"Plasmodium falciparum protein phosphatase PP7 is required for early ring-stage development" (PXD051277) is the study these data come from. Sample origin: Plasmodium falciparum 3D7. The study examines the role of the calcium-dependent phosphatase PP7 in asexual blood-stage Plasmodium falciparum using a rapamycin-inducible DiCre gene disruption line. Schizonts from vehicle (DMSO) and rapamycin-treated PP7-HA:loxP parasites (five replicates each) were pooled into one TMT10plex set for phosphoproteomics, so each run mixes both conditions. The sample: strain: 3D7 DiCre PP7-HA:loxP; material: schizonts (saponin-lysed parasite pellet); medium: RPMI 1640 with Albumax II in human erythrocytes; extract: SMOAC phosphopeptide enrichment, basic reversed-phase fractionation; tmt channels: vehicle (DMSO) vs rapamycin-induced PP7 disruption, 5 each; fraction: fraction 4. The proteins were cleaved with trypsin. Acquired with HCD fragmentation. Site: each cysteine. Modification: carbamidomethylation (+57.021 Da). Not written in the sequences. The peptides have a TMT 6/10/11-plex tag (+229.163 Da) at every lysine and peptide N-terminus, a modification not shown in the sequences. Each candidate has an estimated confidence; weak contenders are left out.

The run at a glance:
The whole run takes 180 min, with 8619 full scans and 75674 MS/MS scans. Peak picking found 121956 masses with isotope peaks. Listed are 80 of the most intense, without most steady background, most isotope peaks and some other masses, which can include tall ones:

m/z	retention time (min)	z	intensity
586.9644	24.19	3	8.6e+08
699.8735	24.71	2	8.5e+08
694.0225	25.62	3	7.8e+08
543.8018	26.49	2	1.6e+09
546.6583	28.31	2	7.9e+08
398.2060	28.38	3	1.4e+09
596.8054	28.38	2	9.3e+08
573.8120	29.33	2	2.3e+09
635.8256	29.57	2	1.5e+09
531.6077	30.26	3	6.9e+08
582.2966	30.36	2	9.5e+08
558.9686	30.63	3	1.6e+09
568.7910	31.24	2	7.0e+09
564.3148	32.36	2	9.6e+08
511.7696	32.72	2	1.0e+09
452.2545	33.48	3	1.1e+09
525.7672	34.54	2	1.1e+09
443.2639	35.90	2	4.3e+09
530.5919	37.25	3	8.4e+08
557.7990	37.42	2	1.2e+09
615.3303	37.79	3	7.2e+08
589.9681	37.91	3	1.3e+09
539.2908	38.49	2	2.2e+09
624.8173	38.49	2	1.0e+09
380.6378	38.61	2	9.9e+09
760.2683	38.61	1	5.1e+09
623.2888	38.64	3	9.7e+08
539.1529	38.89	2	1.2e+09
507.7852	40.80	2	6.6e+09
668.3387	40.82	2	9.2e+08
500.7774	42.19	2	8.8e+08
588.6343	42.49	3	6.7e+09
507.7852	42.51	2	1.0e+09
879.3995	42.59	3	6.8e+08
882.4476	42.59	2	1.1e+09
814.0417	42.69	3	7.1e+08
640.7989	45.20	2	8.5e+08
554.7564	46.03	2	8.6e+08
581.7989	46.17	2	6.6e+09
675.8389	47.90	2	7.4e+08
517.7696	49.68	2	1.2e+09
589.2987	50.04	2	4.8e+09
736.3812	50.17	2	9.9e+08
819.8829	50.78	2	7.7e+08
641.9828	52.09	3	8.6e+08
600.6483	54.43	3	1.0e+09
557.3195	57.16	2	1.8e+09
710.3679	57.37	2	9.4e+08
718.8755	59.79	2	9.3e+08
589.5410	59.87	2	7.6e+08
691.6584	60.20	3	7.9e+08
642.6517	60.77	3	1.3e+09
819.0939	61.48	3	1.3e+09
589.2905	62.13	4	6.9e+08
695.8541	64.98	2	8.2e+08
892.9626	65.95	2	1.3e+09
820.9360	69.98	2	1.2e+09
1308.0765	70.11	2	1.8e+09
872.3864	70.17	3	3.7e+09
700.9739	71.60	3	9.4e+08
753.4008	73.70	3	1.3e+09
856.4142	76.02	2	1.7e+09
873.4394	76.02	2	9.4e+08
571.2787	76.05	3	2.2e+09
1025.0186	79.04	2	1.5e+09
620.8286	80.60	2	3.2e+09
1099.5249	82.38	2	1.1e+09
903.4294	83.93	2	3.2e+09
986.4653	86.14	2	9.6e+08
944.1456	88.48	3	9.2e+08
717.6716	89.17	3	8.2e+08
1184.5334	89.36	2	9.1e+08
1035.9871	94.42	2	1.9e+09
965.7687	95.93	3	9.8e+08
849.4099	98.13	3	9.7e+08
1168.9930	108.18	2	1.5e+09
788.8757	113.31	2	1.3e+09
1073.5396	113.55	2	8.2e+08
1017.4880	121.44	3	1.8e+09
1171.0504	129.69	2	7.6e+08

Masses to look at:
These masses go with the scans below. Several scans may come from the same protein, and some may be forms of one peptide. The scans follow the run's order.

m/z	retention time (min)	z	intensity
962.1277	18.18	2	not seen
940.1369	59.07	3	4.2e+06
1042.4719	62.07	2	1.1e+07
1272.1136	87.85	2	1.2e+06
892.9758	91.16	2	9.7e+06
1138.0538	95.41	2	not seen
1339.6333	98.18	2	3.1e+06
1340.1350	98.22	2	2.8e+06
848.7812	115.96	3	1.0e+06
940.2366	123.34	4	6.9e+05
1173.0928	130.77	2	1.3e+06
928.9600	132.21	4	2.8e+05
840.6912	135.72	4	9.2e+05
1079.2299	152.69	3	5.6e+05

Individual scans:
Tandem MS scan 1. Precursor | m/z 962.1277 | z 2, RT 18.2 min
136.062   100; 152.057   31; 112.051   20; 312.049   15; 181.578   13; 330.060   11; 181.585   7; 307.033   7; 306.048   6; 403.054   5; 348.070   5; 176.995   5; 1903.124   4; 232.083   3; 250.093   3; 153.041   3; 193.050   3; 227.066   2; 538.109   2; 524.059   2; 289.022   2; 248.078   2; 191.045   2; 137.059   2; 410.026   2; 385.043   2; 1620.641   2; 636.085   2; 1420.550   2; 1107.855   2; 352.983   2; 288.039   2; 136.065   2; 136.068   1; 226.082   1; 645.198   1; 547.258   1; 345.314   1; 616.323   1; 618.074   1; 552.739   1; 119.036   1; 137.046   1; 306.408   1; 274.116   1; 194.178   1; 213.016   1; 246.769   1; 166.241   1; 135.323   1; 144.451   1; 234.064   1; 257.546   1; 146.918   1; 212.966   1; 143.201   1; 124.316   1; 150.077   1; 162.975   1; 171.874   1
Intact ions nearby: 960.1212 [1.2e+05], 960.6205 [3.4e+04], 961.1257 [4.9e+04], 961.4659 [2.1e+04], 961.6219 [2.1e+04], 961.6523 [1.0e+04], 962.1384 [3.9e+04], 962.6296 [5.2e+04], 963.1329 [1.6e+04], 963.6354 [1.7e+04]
What it could be: no confident match

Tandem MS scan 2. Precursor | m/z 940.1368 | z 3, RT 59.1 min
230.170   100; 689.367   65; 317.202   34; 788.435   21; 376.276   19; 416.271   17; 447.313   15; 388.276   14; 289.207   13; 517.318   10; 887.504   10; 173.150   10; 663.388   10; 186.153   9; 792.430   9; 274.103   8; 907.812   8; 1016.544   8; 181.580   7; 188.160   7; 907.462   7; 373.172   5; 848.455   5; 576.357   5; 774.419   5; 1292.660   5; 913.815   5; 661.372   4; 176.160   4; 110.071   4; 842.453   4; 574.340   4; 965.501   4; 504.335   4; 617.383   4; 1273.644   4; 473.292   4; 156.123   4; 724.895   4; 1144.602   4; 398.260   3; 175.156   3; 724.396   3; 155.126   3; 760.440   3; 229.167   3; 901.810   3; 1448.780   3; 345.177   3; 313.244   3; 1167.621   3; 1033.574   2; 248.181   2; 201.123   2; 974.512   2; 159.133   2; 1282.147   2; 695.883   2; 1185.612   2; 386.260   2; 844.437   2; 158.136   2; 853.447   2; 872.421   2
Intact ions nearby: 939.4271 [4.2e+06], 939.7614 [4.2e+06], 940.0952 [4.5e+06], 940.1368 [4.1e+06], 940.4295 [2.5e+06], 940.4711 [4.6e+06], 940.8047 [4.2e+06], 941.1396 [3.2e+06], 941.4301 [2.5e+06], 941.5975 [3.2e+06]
What it could be:
1. SVTGDVVEQEGS[Phospho]GKDESEAK, probability 99%
Peak identities:
| m/z | ion |
|---|---|
| 376.276 | y1 |
| 447.313 | y2 |
| 576.357 | y3 |
| 663.388 | y4 |
| 792.430 | y5 |
| 907.462 | y6 |
| 661.372 | y8^2 |
| 317.202 | b1 |
| 416.271 | b2 |
| 517.318 | b3 |
| 574.340 | b4 |
| 689.367 | b5 |
| 788.435 | b6 |
| 887.504 | b7 |
| 1016.544 | b8 |
| 1144.602 | b9 |
| 1273.644 | b10 |
| 774.419 | y5-H2O |
| 695.883 | y9-H3PO4^2 |
| 724.396 | y10-H3PO4^2 |
| 398.260 | b2-H2O |
| 289.207 | a1 |
| 388.276 | a2 |
| 760.440 | a6 |
| 201.123 | internal-VT |
| 274.103 | internal-TGD |
| 373.172 | internal-VTGD |
| 473.292 | internal-KD |
| 230.170 | intact tag |
| 724.895 | y10-H3PO4^2 13C |

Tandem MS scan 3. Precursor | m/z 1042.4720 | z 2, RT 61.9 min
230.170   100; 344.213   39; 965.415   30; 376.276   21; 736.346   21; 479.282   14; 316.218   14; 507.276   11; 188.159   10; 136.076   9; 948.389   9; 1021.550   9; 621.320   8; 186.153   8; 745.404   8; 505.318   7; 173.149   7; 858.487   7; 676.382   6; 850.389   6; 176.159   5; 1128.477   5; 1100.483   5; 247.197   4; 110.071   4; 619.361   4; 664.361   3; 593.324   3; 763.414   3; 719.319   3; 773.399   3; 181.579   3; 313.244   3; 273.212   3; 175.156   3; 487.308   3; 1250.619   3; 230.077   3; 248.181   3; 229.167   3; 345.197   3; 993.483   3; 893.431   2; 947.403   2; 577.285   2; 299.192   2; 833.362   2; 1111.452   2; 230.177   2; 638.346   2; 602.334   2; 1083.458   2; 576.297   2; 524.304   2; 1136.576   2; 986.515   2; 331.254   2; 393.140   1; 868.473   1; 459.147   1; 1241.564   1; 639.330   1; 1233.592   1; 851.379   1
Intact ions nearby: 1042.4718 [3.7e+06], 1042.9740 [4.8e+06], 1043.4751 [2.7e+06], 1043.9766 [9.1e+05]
What it could be:
1. NYNDNDYIS[Phospho]GNEK, probability 99%
Peak identities:
| m/z | ion |
|---|---|
| 376.276 | y1 |
| 505.318 | y2 |
| 619.361 | y3 |
| 676.382 | y4 |
| 344.213 | b1 |
| 507.276 | b2 |
| 621.320 | b3 |
| 736.346 | b4 |
| 850.389 | b5 |
| 965.415 | b6 |
| 1128.477 | b7 |
| 1241.564 | b8 |
| 487.308 | y2-H2O |
| 602.334 | y3-NH3 |
| 745.404 | y5-H3PO4 |
| 858.487 | y6-H3PO4 |
| 1021.550 | y7-H3PO4 |
| 1136.576 | y8-H3PO4 |
| 1250.619 | y9-H3PO4 |
| 719.319 | b4-NH3 |
| 833.362 | b5-NH3 |
| 947.403 | b6-H2O |
| 948.389 | b6-NH3 |
| 1111.452 | b7-NH3 |
| 316.218 | a1 |
| 479.282 | a2 |
| 593.324 | a3 |
| 1100.483 | a7 |
| 993.483 | parent-H3PO4^2 |
| 230.077 | internal-ND |
| 393.140 | internal-YND |
| 459.147 | internal-NDND |
| 136.076 | immonium Y |
| 230.170 | intact tag |

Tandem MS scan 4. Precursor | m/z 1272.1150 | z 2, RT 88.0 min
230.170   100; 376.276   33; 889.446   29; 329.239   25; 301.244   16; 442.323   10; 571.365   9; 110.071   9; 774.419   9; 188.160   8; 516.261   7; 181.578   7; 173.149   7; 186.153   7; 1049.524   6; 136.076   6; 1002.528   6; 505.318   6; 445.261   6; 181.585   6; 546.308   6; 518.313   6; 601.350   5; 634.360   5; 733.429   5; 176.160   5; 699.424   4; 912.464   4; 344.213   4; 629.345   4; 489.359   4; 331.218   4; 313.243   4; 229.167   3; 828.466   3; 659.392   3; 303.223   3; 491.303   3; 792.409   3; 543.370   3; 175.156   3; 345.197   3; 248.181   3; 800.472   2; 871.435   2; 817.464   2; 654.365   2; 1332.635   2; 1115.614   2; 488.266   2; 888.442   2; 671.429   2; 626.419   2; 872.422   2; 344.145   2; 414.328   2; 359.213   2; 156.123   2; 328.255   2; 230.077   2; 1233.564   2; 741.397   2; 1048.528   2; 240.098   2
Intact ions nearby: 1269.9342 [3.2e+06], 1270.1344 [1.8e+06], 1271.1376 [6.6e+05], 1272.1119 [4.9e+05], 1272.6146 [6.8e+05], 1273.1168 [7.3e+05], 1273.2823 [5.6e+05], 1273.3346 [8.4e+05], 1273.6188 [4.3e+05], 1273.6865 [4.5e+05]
What it could be:
1. VIEQEGS[Phospho]NTEVAEDVEEK, probability 60%
2. VIEQEGSNT[Phospho]EVAEDVEEK, probability 35%
The peaks do not settle the modification site.
Peak identities, taking the likeliest candidate:
| m/z | ion |
|---|---|
| 376.276 | y1 |
| 505.318 | y2 |
| 634.360 | y3 |
| 733.429 | y4 |
| 1048.528 | y7 |
| 329.239 | b1 |
| 442.323 | b2 |
| 571.365 | b3 |
| 699.424 | b4 |
| 828.466 | b5 |
| 301.244 | a1 |
| 414.328 | a2 |
| 543.370 | a3 |
| 671.429 | a4 |
| 800.472 | a5 |
| 344.145 | internal-EDV |
| 230.170 | intact tag |

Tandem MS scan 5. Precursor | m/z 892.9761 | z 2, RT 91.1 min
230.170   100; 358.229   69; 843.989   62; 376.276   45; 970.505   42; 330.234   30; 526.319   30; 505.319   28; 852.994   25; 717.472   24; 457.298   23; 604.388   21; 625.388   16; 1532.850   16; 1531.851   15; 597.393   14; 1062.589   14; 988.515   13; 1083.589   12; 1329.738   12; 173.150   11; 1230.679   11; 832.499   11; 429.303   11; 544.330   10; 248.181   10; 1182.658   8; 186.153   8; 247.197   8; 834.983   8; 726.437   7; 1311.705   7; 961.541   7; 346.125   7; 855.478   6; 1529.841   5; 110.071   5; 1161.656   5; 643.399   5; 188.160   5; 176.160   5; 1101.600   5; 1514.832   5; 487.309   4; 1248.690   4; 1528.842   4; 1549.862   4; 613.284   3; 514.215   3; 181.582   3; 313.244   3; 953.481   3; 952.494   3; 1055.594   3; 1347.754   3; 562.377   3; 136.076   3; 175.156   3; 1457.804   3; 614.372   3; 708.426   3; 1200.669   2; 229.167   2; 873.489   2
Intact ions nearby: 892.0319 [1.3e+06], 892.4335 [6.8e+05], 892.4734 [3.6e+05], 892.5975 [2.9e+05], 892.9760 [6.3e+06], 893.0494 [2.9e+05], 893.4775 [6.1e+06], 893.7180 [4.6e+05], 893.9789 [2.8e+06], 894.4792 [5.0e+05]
What it could be:
1. QVS[Phospho]VTEDIVEK, probability 90%
2. QVSVT[Phospho]EDIVEK, probability 10%
The peaks do not settle the modification site.
Peak identities, taking the likeliest candidate:
| m/z | ion |
|---|---|
| 376.276 | y1 |
| 505.319 | y2 |
| 604.388 | y3 |
| 717.472 | y4 |
| 832.499 | y5 |
| 961.541 | y6 |
| 1062.589 | y7 |
| 1161.656 | y8 |
| 358.229 | b1 |
| 457.298 | b2 |
| 487.309 | y2-H2O |
| 1230.679 | y9-H3PO4 |
| 1329.738 | y10-H3PO4 |
| 526.319 | b3-H3PO4 |
| 625.388 | b4-H3PO4 |
| 726.437 | b5-H3PO4 |
| 855.478 | b6-H3PO4 |
| 970.505 | b7-H3PO4 |
| 1083.589 | b8-H3PO4 |
| 1182.658 | b9-H3PO4 |
| 1311.705 | b10-H3PO4 |
| 330.234 | a1 |
| 429.303 | a2 |
| 843.989 | parent-H3PO4^2 |
| 346.125 | internal-TED |
| 230.170 | intact tag |

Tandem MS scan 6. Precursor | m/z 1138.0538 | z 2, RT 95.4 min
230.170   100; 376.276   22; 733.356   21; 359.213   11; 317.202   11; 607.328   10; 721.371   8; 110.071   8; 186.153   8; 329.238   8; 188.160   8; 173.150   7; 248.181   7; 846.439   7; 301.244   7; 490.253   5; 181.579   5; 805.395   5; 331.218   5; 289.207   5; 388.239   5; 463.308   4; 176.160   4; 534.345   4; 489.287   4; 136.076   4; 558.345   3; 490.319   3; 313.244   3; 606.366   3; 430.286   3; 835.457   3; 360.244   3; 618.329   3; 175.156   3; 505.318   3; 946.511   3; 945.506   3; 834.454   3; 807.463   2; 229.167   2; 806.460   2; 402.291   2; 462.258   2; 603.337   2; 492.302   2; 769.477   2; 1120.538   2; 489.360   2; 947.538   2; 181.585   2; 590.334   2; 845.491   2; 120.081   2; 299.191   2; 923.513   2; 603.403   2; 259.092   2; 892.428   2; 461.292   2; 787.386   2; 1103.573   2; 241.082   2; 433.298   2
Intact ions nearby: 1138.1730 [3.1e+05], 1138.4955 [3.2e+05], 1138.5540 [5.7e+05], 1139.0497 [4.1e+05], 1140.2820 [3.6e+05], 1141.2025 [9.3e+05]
What it could be:
1. SATEDLVEEEAS[Phospho]VTEK, probability 98%
Peak identities:
| m/z | ion |
|---|---|
| 376.276 | y1 |
| 505.318 | y2 |
| 606.366 | y3 |
| 317.202 | b1 |
| 388.239 | b2 |
| 489.287 | b3 |
| 618.329 | b4 |
| 733.356 | b5 |
| 846.439 | b6 |
| 945.506 | b7 |
| 845.491 | y6-H3PO4 |
| 1103.573 | y8-H3PO4 |
| 289.207 | a1 |
| 360.244 | a2 |
| 461.292 | a3 |
| 590.334 | a4 |
| 230.170 | intact tag |
| 946.511 | b7 13C |

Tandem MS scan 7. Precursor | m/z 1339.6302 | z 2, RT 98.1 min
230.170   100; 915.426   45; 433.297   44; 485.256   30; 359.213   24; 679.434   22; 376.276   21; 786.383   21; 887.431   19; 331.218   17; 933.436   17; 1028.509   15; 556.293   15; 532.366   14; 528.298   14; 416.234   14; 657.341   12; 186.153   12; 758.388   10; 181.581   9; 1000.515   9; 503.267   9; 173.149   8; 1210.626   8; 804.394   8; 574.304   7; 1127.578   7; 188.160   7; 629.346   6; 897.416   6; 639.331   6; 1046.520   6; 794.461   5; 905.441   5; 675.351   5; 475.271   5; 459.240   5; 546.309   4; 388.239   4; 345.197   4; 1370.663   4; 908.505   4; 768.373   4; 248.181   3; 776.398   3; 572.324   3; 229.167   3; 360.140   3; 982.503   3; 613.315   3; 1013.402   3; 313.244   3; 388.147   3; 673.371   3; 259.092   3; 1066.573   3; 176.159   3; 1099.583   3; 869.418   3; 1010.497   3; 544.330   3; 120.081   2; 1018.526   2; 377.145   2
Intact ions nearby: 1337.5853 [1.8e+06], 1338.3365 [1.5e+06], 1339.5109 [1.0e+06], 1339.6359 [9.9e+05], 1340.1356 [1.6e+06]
What it could be:
1. EGSAT[Phospho]EEIVQDGSGTNDFVGK, probability 85%
2. EGSATEEIVQDGS[Phospho]GTNDFVGK, probability 5%
3. EGSATEEIVQDGSGT[Phospho]NDFVGK, probability 5%
The peaks do not settle the modification site.
Peak identities, taking the likeliest candidate:
| m/z | ion |
|---|---|
| 376.276 | y1 |
| 433.297 | y2 |
| 532.366 | y3 |
| 679.434 | y4 |
| 794.461 | y5 |
| 908.505 | y6 |
| 1066.573 | y8 |
| 1210.626 | y10 |
| 359.213 | b1 |
| 416.234 | b2 |
| 503.267 | b3 |
| 574.304 | b4 |
| 1013.402 | b7 |
| 768.373 | y13-NH3^2 |
| 485.256 | b3-H2O |
| 556.293 | b4-H2O |
| 657.341 | b5-H3PO4 |
| 786.383 | b6-H3PO4 |
| 915.426 | b7-H3PO4 |
| 1028.509 | b8-H3PO4 |
| 1127.578 | b9-H3PO4 |
| 1370.663 | b11-H3PO4 |
| 331.218 | a1 |
| 388.239 | a2 |
| 475.271 | a3 |
| 546.309 | a4 |
| 259.092 | internal-EE |
| 377.145 | internal-NDF |
| 388.147 | internal-QDGS |
| 120.081 | immonium F |
| 230.170 | intact tag |

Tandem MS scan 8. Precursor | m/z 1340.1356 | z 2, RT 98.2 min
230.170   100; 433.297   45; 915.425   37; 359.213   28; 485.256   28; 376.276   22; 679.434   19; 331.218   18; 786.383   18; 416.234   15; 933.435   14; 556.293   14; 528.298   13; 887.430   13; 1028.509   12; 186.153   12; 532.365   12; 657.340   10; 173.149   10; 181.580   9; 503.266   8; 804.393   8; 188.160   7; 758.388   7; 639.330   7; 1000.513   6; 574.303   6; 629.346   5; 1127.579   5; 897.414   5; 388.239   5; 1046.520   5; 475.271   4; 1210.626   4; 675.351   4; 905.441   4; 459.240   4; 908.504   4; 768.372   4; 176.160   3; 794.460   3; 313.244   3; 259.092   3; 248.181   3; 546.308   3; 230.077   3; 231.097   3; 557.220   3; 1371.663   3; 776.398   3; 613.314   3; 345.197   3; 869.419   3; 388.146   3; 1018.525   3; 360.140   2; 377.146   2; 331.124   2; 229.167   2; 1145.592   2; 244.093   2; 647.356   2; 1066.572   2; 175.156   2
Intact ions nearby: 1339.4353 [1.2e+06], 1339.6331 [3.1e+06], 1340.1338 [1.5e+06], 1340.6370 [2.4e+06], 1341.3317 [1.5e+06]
What it could be:
1. EGSATEEIVQDGS[Phospho]GTNDFVGK isolated at M+1, probability 50%
2. EGSATEEIVQDGSGT[Phospho]NDFVGK isolated at M+1, probability 45%
The peaks do not settle the modification site.
Peak identities, taking the likeliest candidate:
| m/z | ion |
|---|---|
| 376.276 | y1 |
| 433.297 | y2 |
| 532.365 | y3 |
| 679.434 | y4 |
| 794.460 | y5 |
| 908.504 | y6 |
| 1066.572 | y8 |
| 359.213 | b1 |
| 416.234 | b2 |
| 503.266 | b3 |
| 574.303 | b4 |
| 675.351 | b5 |
| 804.393 | b6 |
| 933.435 | b7 |
| 1046.520 | b8 |
| 1145.592 | b9 |
| 485.256 | b3-H2O |
| 556.293 | b4-H2O |
| 657.340 | b5-H2O |
| 786.383 | b6-H2O |
| 915.425 | b7-H2O |
| 1028.509 | b8-H2O |
| 1127.579 | b9-H2O |
| 331.218 | a1 |
| 388.239 | a2 |
| 475.271 | a3 |
| 546.308 | a4 |
| 647.356 | a5 |
| 776.398 | a6 |
| 905.441 | a7 |
| 1018.525 | a8 |
| 230.077 | internal-ND |
| 231.097 | internal-TE |
| 244.093 | internal-QD |
| 259.092 | internal-EE |
| 331.124 | internal-TND |
| 360.140 | internal-TEE |
| 377.146 | internal-NDF |
| 388.146 | internal-GTND |
| 230.170 | intact tag |

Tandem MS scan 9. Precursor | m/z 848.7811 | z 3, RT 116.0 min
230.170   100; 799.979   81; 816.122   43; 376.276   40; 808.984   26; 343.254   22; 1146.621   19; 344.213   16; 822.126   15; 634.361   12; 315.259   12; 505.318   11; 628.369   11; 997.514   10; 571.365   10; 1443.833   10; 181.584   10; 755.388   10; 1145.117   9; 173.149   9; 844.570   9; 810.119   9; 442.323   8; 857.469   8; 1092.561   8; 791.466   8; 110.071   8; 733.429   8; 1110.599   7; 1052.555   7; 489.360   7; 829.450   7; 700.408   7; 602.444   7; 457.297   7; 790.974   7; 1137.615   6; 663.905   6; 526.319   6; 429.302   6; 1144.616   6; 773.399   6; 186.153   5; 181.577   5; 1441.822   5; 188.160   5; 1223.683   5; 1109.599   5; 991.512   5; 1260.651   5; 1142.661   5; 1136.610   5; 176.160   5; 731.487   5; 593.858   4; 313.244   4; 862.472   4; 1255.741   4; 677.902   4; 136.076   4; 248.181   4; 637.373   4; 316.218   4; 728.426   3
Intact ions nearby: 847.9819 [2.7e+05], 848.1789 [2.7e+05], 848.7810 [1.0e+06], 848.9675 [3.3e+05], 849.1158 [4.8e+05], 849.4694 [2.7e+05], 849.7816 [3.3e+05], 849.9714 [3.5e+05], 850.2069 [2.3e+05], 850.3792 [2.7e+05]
What it could be:
1. IVEEEKS[Phospho]VTEEVEEK, probability 98%
Peak identities:
| m/z | ion |
|---|---|
| 376.276 | y1 |
| 505.318 | y2 |
| 634.361 | y3 |
| 733.429 | y4 |
| 862.472 | y5 |
| 991.512 | y6 |
| 1092.561 | y7 |
| 343.254 | b1 |
| 442.323 | b2 |
| 571.365 | b3 |
| 700.408 | b4 |
| 829.450 | b5 |
| 593.858 | b6^2 |
| 1260.651 | y9-H3PO4 |
| 1052.555 | y14-H3PO4^2 |
| 1255.741 | b7-H3PO4 |
| 628.369 | b7-H3PO4^2 |
| 677.902 | b8-H3PO4^2 |
| 728.426 | b9-H3PO4^2 |
| 857.469 | b11-H3PO4^2 |
| 315.259 | a1 |
| 816.122 | parent-H3PO4^3 |
| 230.170 | intact tag |

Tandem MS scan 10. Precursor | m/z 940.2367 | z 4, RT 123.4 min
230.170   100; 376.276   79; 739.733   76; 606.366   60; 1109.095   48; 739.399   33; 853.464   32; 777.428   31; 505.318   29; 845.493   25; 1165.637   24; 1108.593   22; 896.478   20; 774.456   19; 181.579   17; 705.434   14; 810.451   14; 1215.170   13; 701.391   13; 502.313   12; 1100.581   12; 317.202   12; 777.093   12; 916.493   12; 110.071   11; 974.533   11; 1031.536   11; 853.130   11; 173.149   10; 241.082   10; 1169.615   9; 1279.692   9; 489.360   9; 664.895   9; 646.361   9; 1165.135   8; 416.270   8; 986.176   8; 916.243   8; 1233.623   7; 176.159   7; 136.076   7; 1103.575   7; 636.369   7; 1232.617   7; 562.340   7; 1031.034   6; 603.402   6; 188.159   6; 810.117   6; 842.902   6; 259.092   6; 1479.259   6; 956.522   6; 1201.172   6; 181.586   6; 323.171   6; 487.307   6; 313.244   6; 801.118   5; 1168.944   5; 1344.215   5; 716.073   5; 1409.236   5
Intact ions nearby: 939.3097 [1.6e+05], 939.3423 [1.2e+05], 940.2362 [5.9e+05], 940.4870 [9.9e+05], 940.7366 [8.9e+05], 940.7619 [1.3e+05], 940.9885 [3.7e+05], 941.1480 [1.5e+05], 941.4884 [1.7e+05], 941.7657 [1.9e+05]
Against scan 6, the neutral mass is about 1482.82 Da heavier. Shared peaks include that scan's b1, y1, y2 and y3.
What it could be:
1. SVTEKPVEVERSATEDLVEEEAS[Phospho]VTEK, probability 99%
Peak identities:
| m/z | ion |
|---|---|
| 376.276 | y1 |
| 505.318 | y2 |
| 606.366 | y3 |
| 705.434 | y4 |
| 317.202 | b1 |
| 416.270 | b2 |
| 646.361 | b4 |
| 502.313 | b5^2 |
| 664.895 | b8^2 |
| 1108.593 | b16^2 |
| 739.399 | b16^3 |
| 1165.135 | b17^2 |
| 777.093 | b17^3 |
| 810.117 | b18^3 |
| 853.130 | b19^3 |
| 487.307 | y2-H2O |
| 774.456 | y5-H3PO4 |
| 845.493 | y6-H3PO4 |
| 974.533 | y7-H3PO4 |
| 1103.575 | y8-H3PO4 |
| 1232.617 | y9-H3PO4 |
| 230.170 | intact tag |
| 739.733 | b16^3 13C |
| 777.428 | b17^3 13C |
| 810.451 | b18^3 13C |
| 1109.095 | b16^2 13C |
| 1233.623 | y9-H3PO4 13C |

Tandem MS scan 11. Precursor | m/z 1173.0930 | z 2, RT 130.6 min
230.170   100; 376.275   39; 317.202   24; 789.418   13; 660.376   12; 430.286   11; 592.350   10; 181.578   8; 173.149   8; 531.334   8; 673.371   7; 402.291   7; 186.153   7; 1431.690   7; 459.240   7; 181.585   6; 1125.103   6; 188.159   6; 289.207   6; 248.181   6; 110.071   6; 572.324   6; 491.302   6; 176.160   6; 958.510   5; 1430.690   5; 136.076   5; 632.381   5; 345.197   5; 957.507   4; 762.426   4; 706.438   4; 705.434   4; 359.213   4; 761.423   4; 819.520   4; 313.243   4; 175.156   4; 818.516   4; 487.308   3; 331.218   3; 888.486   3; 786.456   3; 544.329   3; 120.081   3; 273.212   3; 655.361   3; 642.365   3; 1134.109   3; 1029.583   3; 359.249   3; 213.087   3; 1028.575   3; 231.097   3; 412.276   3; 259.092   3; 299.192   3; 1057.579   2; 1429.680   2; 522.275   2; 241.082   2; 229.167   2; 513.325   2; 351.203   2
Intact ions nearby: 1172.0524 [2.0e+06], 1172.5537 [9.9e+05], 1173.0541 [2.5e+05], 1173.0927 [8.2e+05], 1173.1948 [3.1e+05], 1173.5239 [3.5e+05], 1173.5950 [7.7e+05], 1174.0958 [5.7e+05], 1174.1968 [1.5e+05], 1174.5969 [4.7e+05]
What it could be:
1. SITEEVS[Phospho]VEEDIITDK, probability 99%
Peak identities:
| m/z | ion |
|---|---|
| 376.275 | y1 |
| 491.302 | y2 |
| 592.350 | y3 |
| 705.434 | y4 |
| 818.516 | y5 |
| 317.202 | b1 |
| 430.286 | b2 |
| 531.334 | b3 |
| 660.376 | b4 |
| 789.418 | b5 |
| 888.486 | b6 |
| 359.249 | y1-NH3 |
| 412.276 | b2-H2O |
| 513.325 | b3-H2O |
| 642.365 | b4-H2O |
| 957.507 | b7-H3PO4 |
| 1429.680 | b11-H3PO4 |
| 289.207 | a1 |
| 402.291 | a2 |
| 632.381 | a4 |
| 761.423 | a5 |
| 230.170 | intact tag |
| 958.510 | b7-H3PO4 13C |

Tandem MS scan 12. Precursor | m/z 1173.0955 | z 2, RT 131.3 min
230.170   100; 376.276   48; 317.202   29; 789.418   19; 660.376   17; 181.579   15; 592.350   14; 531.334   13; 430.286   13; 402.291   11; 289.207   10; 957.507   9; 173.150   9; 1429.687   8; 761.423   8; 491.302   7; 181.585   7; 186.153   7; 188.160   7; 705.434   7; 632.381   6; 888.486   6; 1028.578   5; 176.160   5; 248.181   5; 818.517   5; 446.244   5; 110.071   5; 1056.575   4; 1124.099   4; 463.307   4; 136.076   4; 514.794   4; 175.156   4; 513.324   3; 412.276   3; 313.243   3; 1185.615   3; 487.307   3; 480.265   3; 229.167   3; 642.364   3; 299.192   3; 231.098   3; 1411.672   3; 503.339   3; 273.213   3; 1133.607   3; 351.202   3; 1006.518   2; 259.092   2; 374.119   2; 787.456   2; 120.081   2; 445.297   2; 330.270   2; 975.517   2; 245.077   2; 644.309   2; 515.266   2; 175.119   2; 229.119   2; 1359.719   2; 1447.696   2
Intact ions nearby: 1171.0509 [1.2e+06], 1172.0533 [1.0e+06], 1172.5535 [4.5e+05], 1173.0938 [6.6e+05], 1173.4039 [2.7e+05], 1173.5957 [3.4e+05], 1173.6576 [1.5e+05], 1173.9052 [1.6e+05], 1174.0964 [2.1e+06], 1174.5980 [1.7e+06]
Same precursor as scan 11. Shared peaks include that scan's b4, b5, b6, y1, y2, y3, y4 and y5.
What it could be:
1. SITEEVS[Phospho]VEEDIITDK, probability 99%
Peak identities:
| m/z | ion |
|---|---|
| 376.276 | y1 |
| 491.302 | y2 |
| 592.350 | y3 |
| 705.434 | y4 |
| 818.517 | y5 |
| 317.202 | b1 |
| 430.286 | b2 |
| 531.334 | b3 |
| 660.376 | b4 |
| 789.418 | b5 |
| 888.486 | b6 |
| 1359.719 | y10-H3PO4 |
| 412.276 | b2-H2O |
| 513.324 | b3-H2O |
| 642.364 | b4-H2O |
| 957.507 | b7-H3PO4 |
| 1056.575 | b8-H3PO4 |
| 1185.615 | b9-H3PO4 |
| 1429.687 | b11-H3PO4 |
| 289.207 | a1 |
| 402.291 | a2 |
| 503.339 | a3 |
| 632.381 | a4 |
| 761.423 | a5 |
| 1124.099 | parent-H3PO4^2 |
| 229.119 | internal-EV |
| 231.098 | internal-TE |
| 245.077 | internal-ED |
| 259.092 | internal-EE |
| 374.119 | internal-EED |
| 230.170 | intact tag |

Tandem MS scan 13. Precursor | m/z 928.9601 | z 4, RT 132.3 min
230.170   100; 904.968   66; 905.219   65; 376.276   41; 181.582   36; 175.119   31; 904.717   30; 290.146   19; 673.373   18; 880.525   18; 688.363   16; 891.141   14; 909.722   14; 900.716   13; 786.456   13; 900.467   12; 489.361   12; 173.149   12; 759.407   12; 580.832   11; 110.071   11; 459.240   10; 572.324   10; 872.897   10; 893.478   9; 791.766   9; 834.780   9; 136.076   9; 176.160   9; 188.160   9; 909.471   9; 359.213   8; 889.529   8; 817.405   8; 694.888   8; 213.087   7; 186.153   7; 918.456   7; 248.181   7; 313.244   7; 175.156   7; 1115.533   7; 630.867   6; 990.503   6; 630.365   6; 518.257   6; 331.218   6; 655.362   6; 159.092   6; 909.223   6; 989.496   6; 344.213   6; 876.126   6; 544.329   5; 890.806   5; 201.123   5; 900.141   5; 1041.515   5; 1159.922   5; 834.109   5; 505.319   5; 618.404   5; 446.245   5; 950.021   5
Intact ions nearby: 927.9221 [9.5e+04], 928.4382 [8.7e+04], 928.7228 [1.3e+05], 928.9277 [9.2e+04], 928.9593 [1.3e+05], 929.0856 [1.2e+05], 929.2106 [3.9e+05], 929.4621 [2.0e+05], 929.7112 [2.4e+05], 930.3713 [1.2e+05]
What it could be:
1. ESVKEEVEEQRLVVEEEGS[Phospho]ATEGIVEDR, probability 98%
Peak identities:
| m/z | ion |
|---|---|
| 175.119 | y1 |
| 290.146 | y2 |
| 518.257 | y4 |
| 688.363 | y6 |
| 817.405 | y7 |
| 918.456 | y8 |
| 989.496 | y9 |
| 359.213 | b1 |
| 446.245 | b2 |
| 580.832 | b6^2 |
| 630.365 | b7^2 |
| 694.888 | b8^2 |
| 759.407 | b9^2 |
| 834.109 | b17^3 |
| 1115.533 | y11-H3PO4 |
| 572.324 | b6-NH3^2 |
| 331.218 | a1 |
| 230.170 | intact tag |
| 630.867 | b7^2 13C |
| 990.503 | y9 13C |

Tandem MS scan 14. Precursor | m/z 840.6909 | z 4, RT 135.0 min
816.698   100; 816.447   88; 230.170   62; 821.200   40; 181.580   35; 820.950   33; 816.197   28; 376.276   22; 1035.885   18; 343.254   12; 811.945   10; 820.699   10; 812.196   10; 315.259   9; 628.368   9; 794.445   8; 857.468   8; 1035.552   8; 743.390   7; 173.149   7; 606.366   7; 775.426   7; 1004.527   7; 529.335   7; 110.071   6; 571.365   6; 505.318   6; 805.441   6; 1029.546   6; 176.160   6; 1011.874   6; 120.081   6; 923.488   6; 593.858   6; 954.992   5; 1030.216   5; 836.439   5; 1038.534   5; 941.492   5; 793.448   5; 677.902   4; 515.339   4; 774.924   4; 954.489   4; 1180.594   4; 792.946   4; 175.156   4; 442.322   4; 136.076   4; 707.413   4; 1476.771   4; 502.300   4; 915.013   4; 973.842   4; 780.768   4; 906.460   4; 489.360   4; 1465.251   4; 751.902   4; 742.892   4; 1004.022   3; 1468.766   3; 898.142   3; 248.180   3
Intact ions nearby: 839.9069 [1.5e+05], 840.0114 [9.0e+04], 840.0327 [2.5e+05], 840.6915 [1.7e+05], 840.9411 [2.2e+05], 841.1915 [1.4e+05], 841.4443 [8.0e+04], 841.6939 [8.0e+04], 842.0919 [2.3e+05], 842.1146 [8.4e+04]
What it could be:
1. IVEKEES[Phospho]VTEEIVRQEESTTEK, probability 99%
Peak identities:
| m/z | ion |
|---|---|
| 376.276 | y1 |
| 505.318 | y2 |
| 606.366 | y3 |
| 707.413 | y4 |
| 794.445 | y5 |
| 923.488 | y6 |
| 1180.594 | y8 |
| 774.924 | y11^2 |
| 954.489 | y14^2 |
| 1004.022 | y15^2 |
| 343.254 | b1 |
| 442.322 | b2 |
| 571.365 | b3 |
| 529.335 | b5^2 |
| 593.858 | b6^2 |
| 906.460 | b11^2 |
| 1038.534 | y16-H3PO4^2 |
| 628.368 | b7-H3PO4^2 |
| 677.902 | b8-H3PO4^2 |
| 792.946 | b10-H3PO4^2 |
| 857.468 | b11-H3PO4^2 |
| 315.259 | a1 |
| 816.197 | parent-H3PO4^4 |
| 836.439 | parent-NH3^4 |
| 230.170 | intact tag |
| 775.426 | y11^2 13C |
| 793.448 | b10-H3PO4^2 13C |
| 816.447 | parent-H3PO4^4 13C |
| 816.698 | parent-H3PO4^4 13C2 |
| 954.992 | y14^2 13C |
| 1004.527 | y15^2 13C |

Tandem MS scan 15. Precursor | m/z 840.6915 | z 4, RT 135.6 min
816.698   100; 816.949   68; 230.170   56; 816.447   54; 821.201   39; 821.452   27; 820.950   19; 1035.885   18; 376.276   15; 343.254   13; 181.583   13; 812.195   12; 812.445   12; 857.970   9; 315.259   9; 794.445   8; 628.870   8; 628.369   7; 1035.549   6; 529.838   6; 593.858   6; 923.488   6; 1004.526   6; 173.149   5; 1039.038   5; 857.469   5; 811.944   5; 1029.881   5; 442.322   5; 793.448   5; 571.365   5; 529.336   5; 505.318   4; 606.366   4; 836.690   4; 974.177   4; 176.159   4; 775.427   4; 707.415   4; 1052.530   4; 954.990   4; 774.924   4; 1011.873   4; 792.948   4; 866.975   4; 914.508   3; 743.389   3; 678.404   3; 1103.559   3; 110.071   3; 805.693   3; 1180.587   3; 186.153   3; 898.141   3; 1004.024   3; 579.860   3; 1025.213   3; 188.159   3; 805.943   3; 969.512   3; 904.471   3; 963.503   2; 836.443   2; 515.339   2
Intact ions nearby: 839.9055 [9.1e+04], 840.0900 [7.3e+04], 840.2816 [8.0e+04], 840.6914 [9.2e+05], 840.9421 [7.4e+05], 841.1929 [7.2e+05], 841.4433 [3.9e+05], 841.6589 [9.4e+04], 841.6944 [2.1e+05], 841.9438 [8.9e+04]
The same precursor as scan 14. Shared peaks include that scan's y2, y3, y4, y5, y6, y8, y11^2 and y15^2.
What it could be:
1. IVEKEES[Phospho]VTEEIVRQEESTTEK, probability 98%
Peak identities:
| m/z | ion |
|---|---|
| 376.276 | y1 |
| 505.318 | y2 |
| 606.366 | y3 |
| 707.415 | y4 |
| 794.445 | y5 |
| 923.488 | y6 |
| 1052.530 | y7 |
| 1180.587 | y8 |
| 774.924 | y11^2 |
| 1004.024 | y15^2 |
| 343.254 | b1 |
| 442.322 | b2 |
| 571.365 | b3 |
| 529.336 | b5^2 |
| 593.858 | b6^2 |
| 628.369 | b7-H3PO4^2 |
| 792.948 | b10-H3PO4^2 |
| 857.469 | b11-H3PO4^2 |
| 315.259 | a1 |
| 230.170 | intact tag |
| 529.838 | b5^2 13C |
| 628.870 | b7-H3PO4^2 13C |
| 775.427 | y11^2 13C |
| 793.448 | b10-H3PO4^2 13C |
| 857.970 | b11-H3PO4^2 13C |
| 1004.526 | y15^2 13C |

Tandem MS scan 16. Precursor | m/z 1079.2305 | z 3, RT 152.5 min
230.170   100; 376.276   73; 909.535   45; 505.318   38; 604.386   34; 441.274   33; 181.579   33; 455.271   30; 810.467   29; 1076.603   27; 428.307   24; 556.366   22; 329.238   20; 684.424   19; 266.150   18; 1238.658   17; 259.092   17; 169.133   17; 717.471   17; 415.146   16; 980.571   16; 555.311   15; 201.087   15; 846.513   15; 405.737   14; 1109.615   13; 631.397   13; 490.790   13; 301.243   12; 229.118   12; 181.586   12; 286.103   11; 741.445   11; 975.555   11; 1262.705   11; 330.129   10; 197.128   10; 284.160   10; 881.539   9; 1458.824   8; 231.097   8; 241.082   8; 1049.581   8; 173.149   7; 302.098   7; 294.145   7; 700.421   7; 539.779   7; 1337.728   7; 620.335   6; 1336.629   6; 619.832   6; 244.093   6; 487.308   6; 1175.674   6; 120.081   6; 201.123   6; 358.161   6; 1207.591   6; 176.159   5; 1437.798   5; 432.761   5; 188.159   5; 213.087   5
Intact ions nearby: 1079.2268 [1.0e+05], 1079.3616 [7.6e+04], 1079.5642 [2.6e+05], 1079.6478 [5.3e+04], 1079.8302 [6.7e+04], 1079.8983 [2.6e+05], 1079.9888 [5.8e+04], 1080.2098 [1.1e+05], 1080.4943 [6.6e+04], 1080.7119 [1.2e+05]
What it could be:
1. VVQQGS[Phospho]VAEEVVENPVSVTEEIVEK, probability 99%
Peak identities:
| m/z | ion |
|---|---|
| 376.276 | y1 |
| 505.318 | y2 |
| 604.386 | y3 |
| 717.471 | y4 |
| 846.513 | y5 |
| 975.555 | y6 |
| 1076.603 | y7 |
| 1175.674 | y8 |
| 1262.705 | y9 |
| 1458.824 | y11 |
| 329.238 | b1 |
| 428.307 | b2 |
| 556.366 | b3 |
| 684.424 | b4 |
| 741.445 | b5 |
| 1207.591 | b9 |
| 1336.629 | b10 |
| 487.308 | y2-H2O |
| 810.467 | b6-H3PO4 |
| 909.535 | b7-H3PO4 |
| 980.571 | b8-H3PO4 |
| 1109.615 | b9-H3PO4 |
| 1238.658 | b10-H3PO4 |
| 1337.728 | b11-H3PO4 |
| 301.243 | a1 |
| 169.133 | internal-PV-CO |
| 197.128 | internal-PV |
| 201.087 | internal-AE |
| 201.123 | internal-VT |
| 213.087 | internal-TE-H2O |
| 229.118 | internal-EV |
| 231.097 | internal-TE |
| 241.082 | internal-EE-H2O |
| 244.093 | internal-EN |
| 259.092 | internal-EE |
| 266.150 | internal-PVS-H2O |
| 284.160 | internal-PVS |
| 330.129 | internal-AEE |
| 358.161 | internal-EEV |
| 230.170 | intact tag |

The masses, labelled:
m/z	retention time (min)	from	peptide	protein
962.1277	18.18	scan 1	unknown	-
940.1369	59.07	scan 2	SVTGDVVEQEGS[Phospho]GKDESEAK	Antigen 332, DBL-like protein (Q8IHN4)
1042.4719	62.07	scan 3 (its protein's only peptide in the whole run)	NYNDNDYIS[Phospho]GNEK	peptidylprolyl isomerase (Q8I402) (rests on one peptide)
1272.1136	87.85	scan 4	VIEQEGS[Phospho]NTEVAEDVEEK (site uncertain)	Antigen 332, DBL-like protein (Q8IHN4)
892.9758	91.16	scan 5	QVS[Phospho]VTEDIVEK (site uncertain)	Antigen 332, DBL-like protein (Q8IHN4)
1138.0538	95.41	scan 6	SATEDLVEEEAS[Phospho]VTEK	Antigen 332, DBL-like protein (Q8IHN4)
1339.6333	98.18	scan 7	EGSAT[Phospho]EEIVQDGSGTNDFVGK (site uncertain)	Antigen 332, DBL-like protein (Q8IHN4)
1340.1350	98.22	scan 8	EGSATEEIVQDGS[Phospho]GTNDFVGK isolated at M+1 (site uncertain)	Antigen 332, DBL-like protein (Q8IHN4)
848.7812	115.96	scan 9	IVEEEKS[Phospho]VTEEVEEK	Antigen 332, DBL-like protein (Q8IHN4)
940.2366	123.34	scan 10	SVTEKPVEVERSATEDLVEEEAS[Phospho]VTEK	Antigen 332, DBL-like protein (Q8IHN4)
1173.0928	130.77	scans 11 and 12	SITEEVS[Phospho]VEEDIITDK	Antigen 332, DBL-like protein (Q8IHN4)
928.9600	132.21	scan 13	ESVKEEVEEQRLVVEEEGS[Phospho]ATEGIVEDR	Antigen 332, DBL-like protein (Q8IHN4)
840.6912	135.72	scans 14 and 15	IVEKEES[Phospho]VTEEIVRQEESTTEK	Antigen 332, DBL-like protein (Q8IHN4)
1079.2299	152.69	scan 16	VVQQGS[Phospho]VAEEVVENPVSVTEEIVEK	Antigen 332, DBL-like protein (Q8IHN4)

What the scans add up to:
- Scans 2, 4, 5, 6, 7, 8, 9, 10, 11, 12, 13, 14, 15 and 16: 11 peptides of Antigen 332, DBL-like protein (PF3D7_1149000, Q8IHN4). These scans cover residues 2324-2350, 2534-2555, 2577-2594, 3064-3084, 3249-3291, 3889-3913, 4496-4506, 4755-4774 and 5212-5227 of its 6093 residues.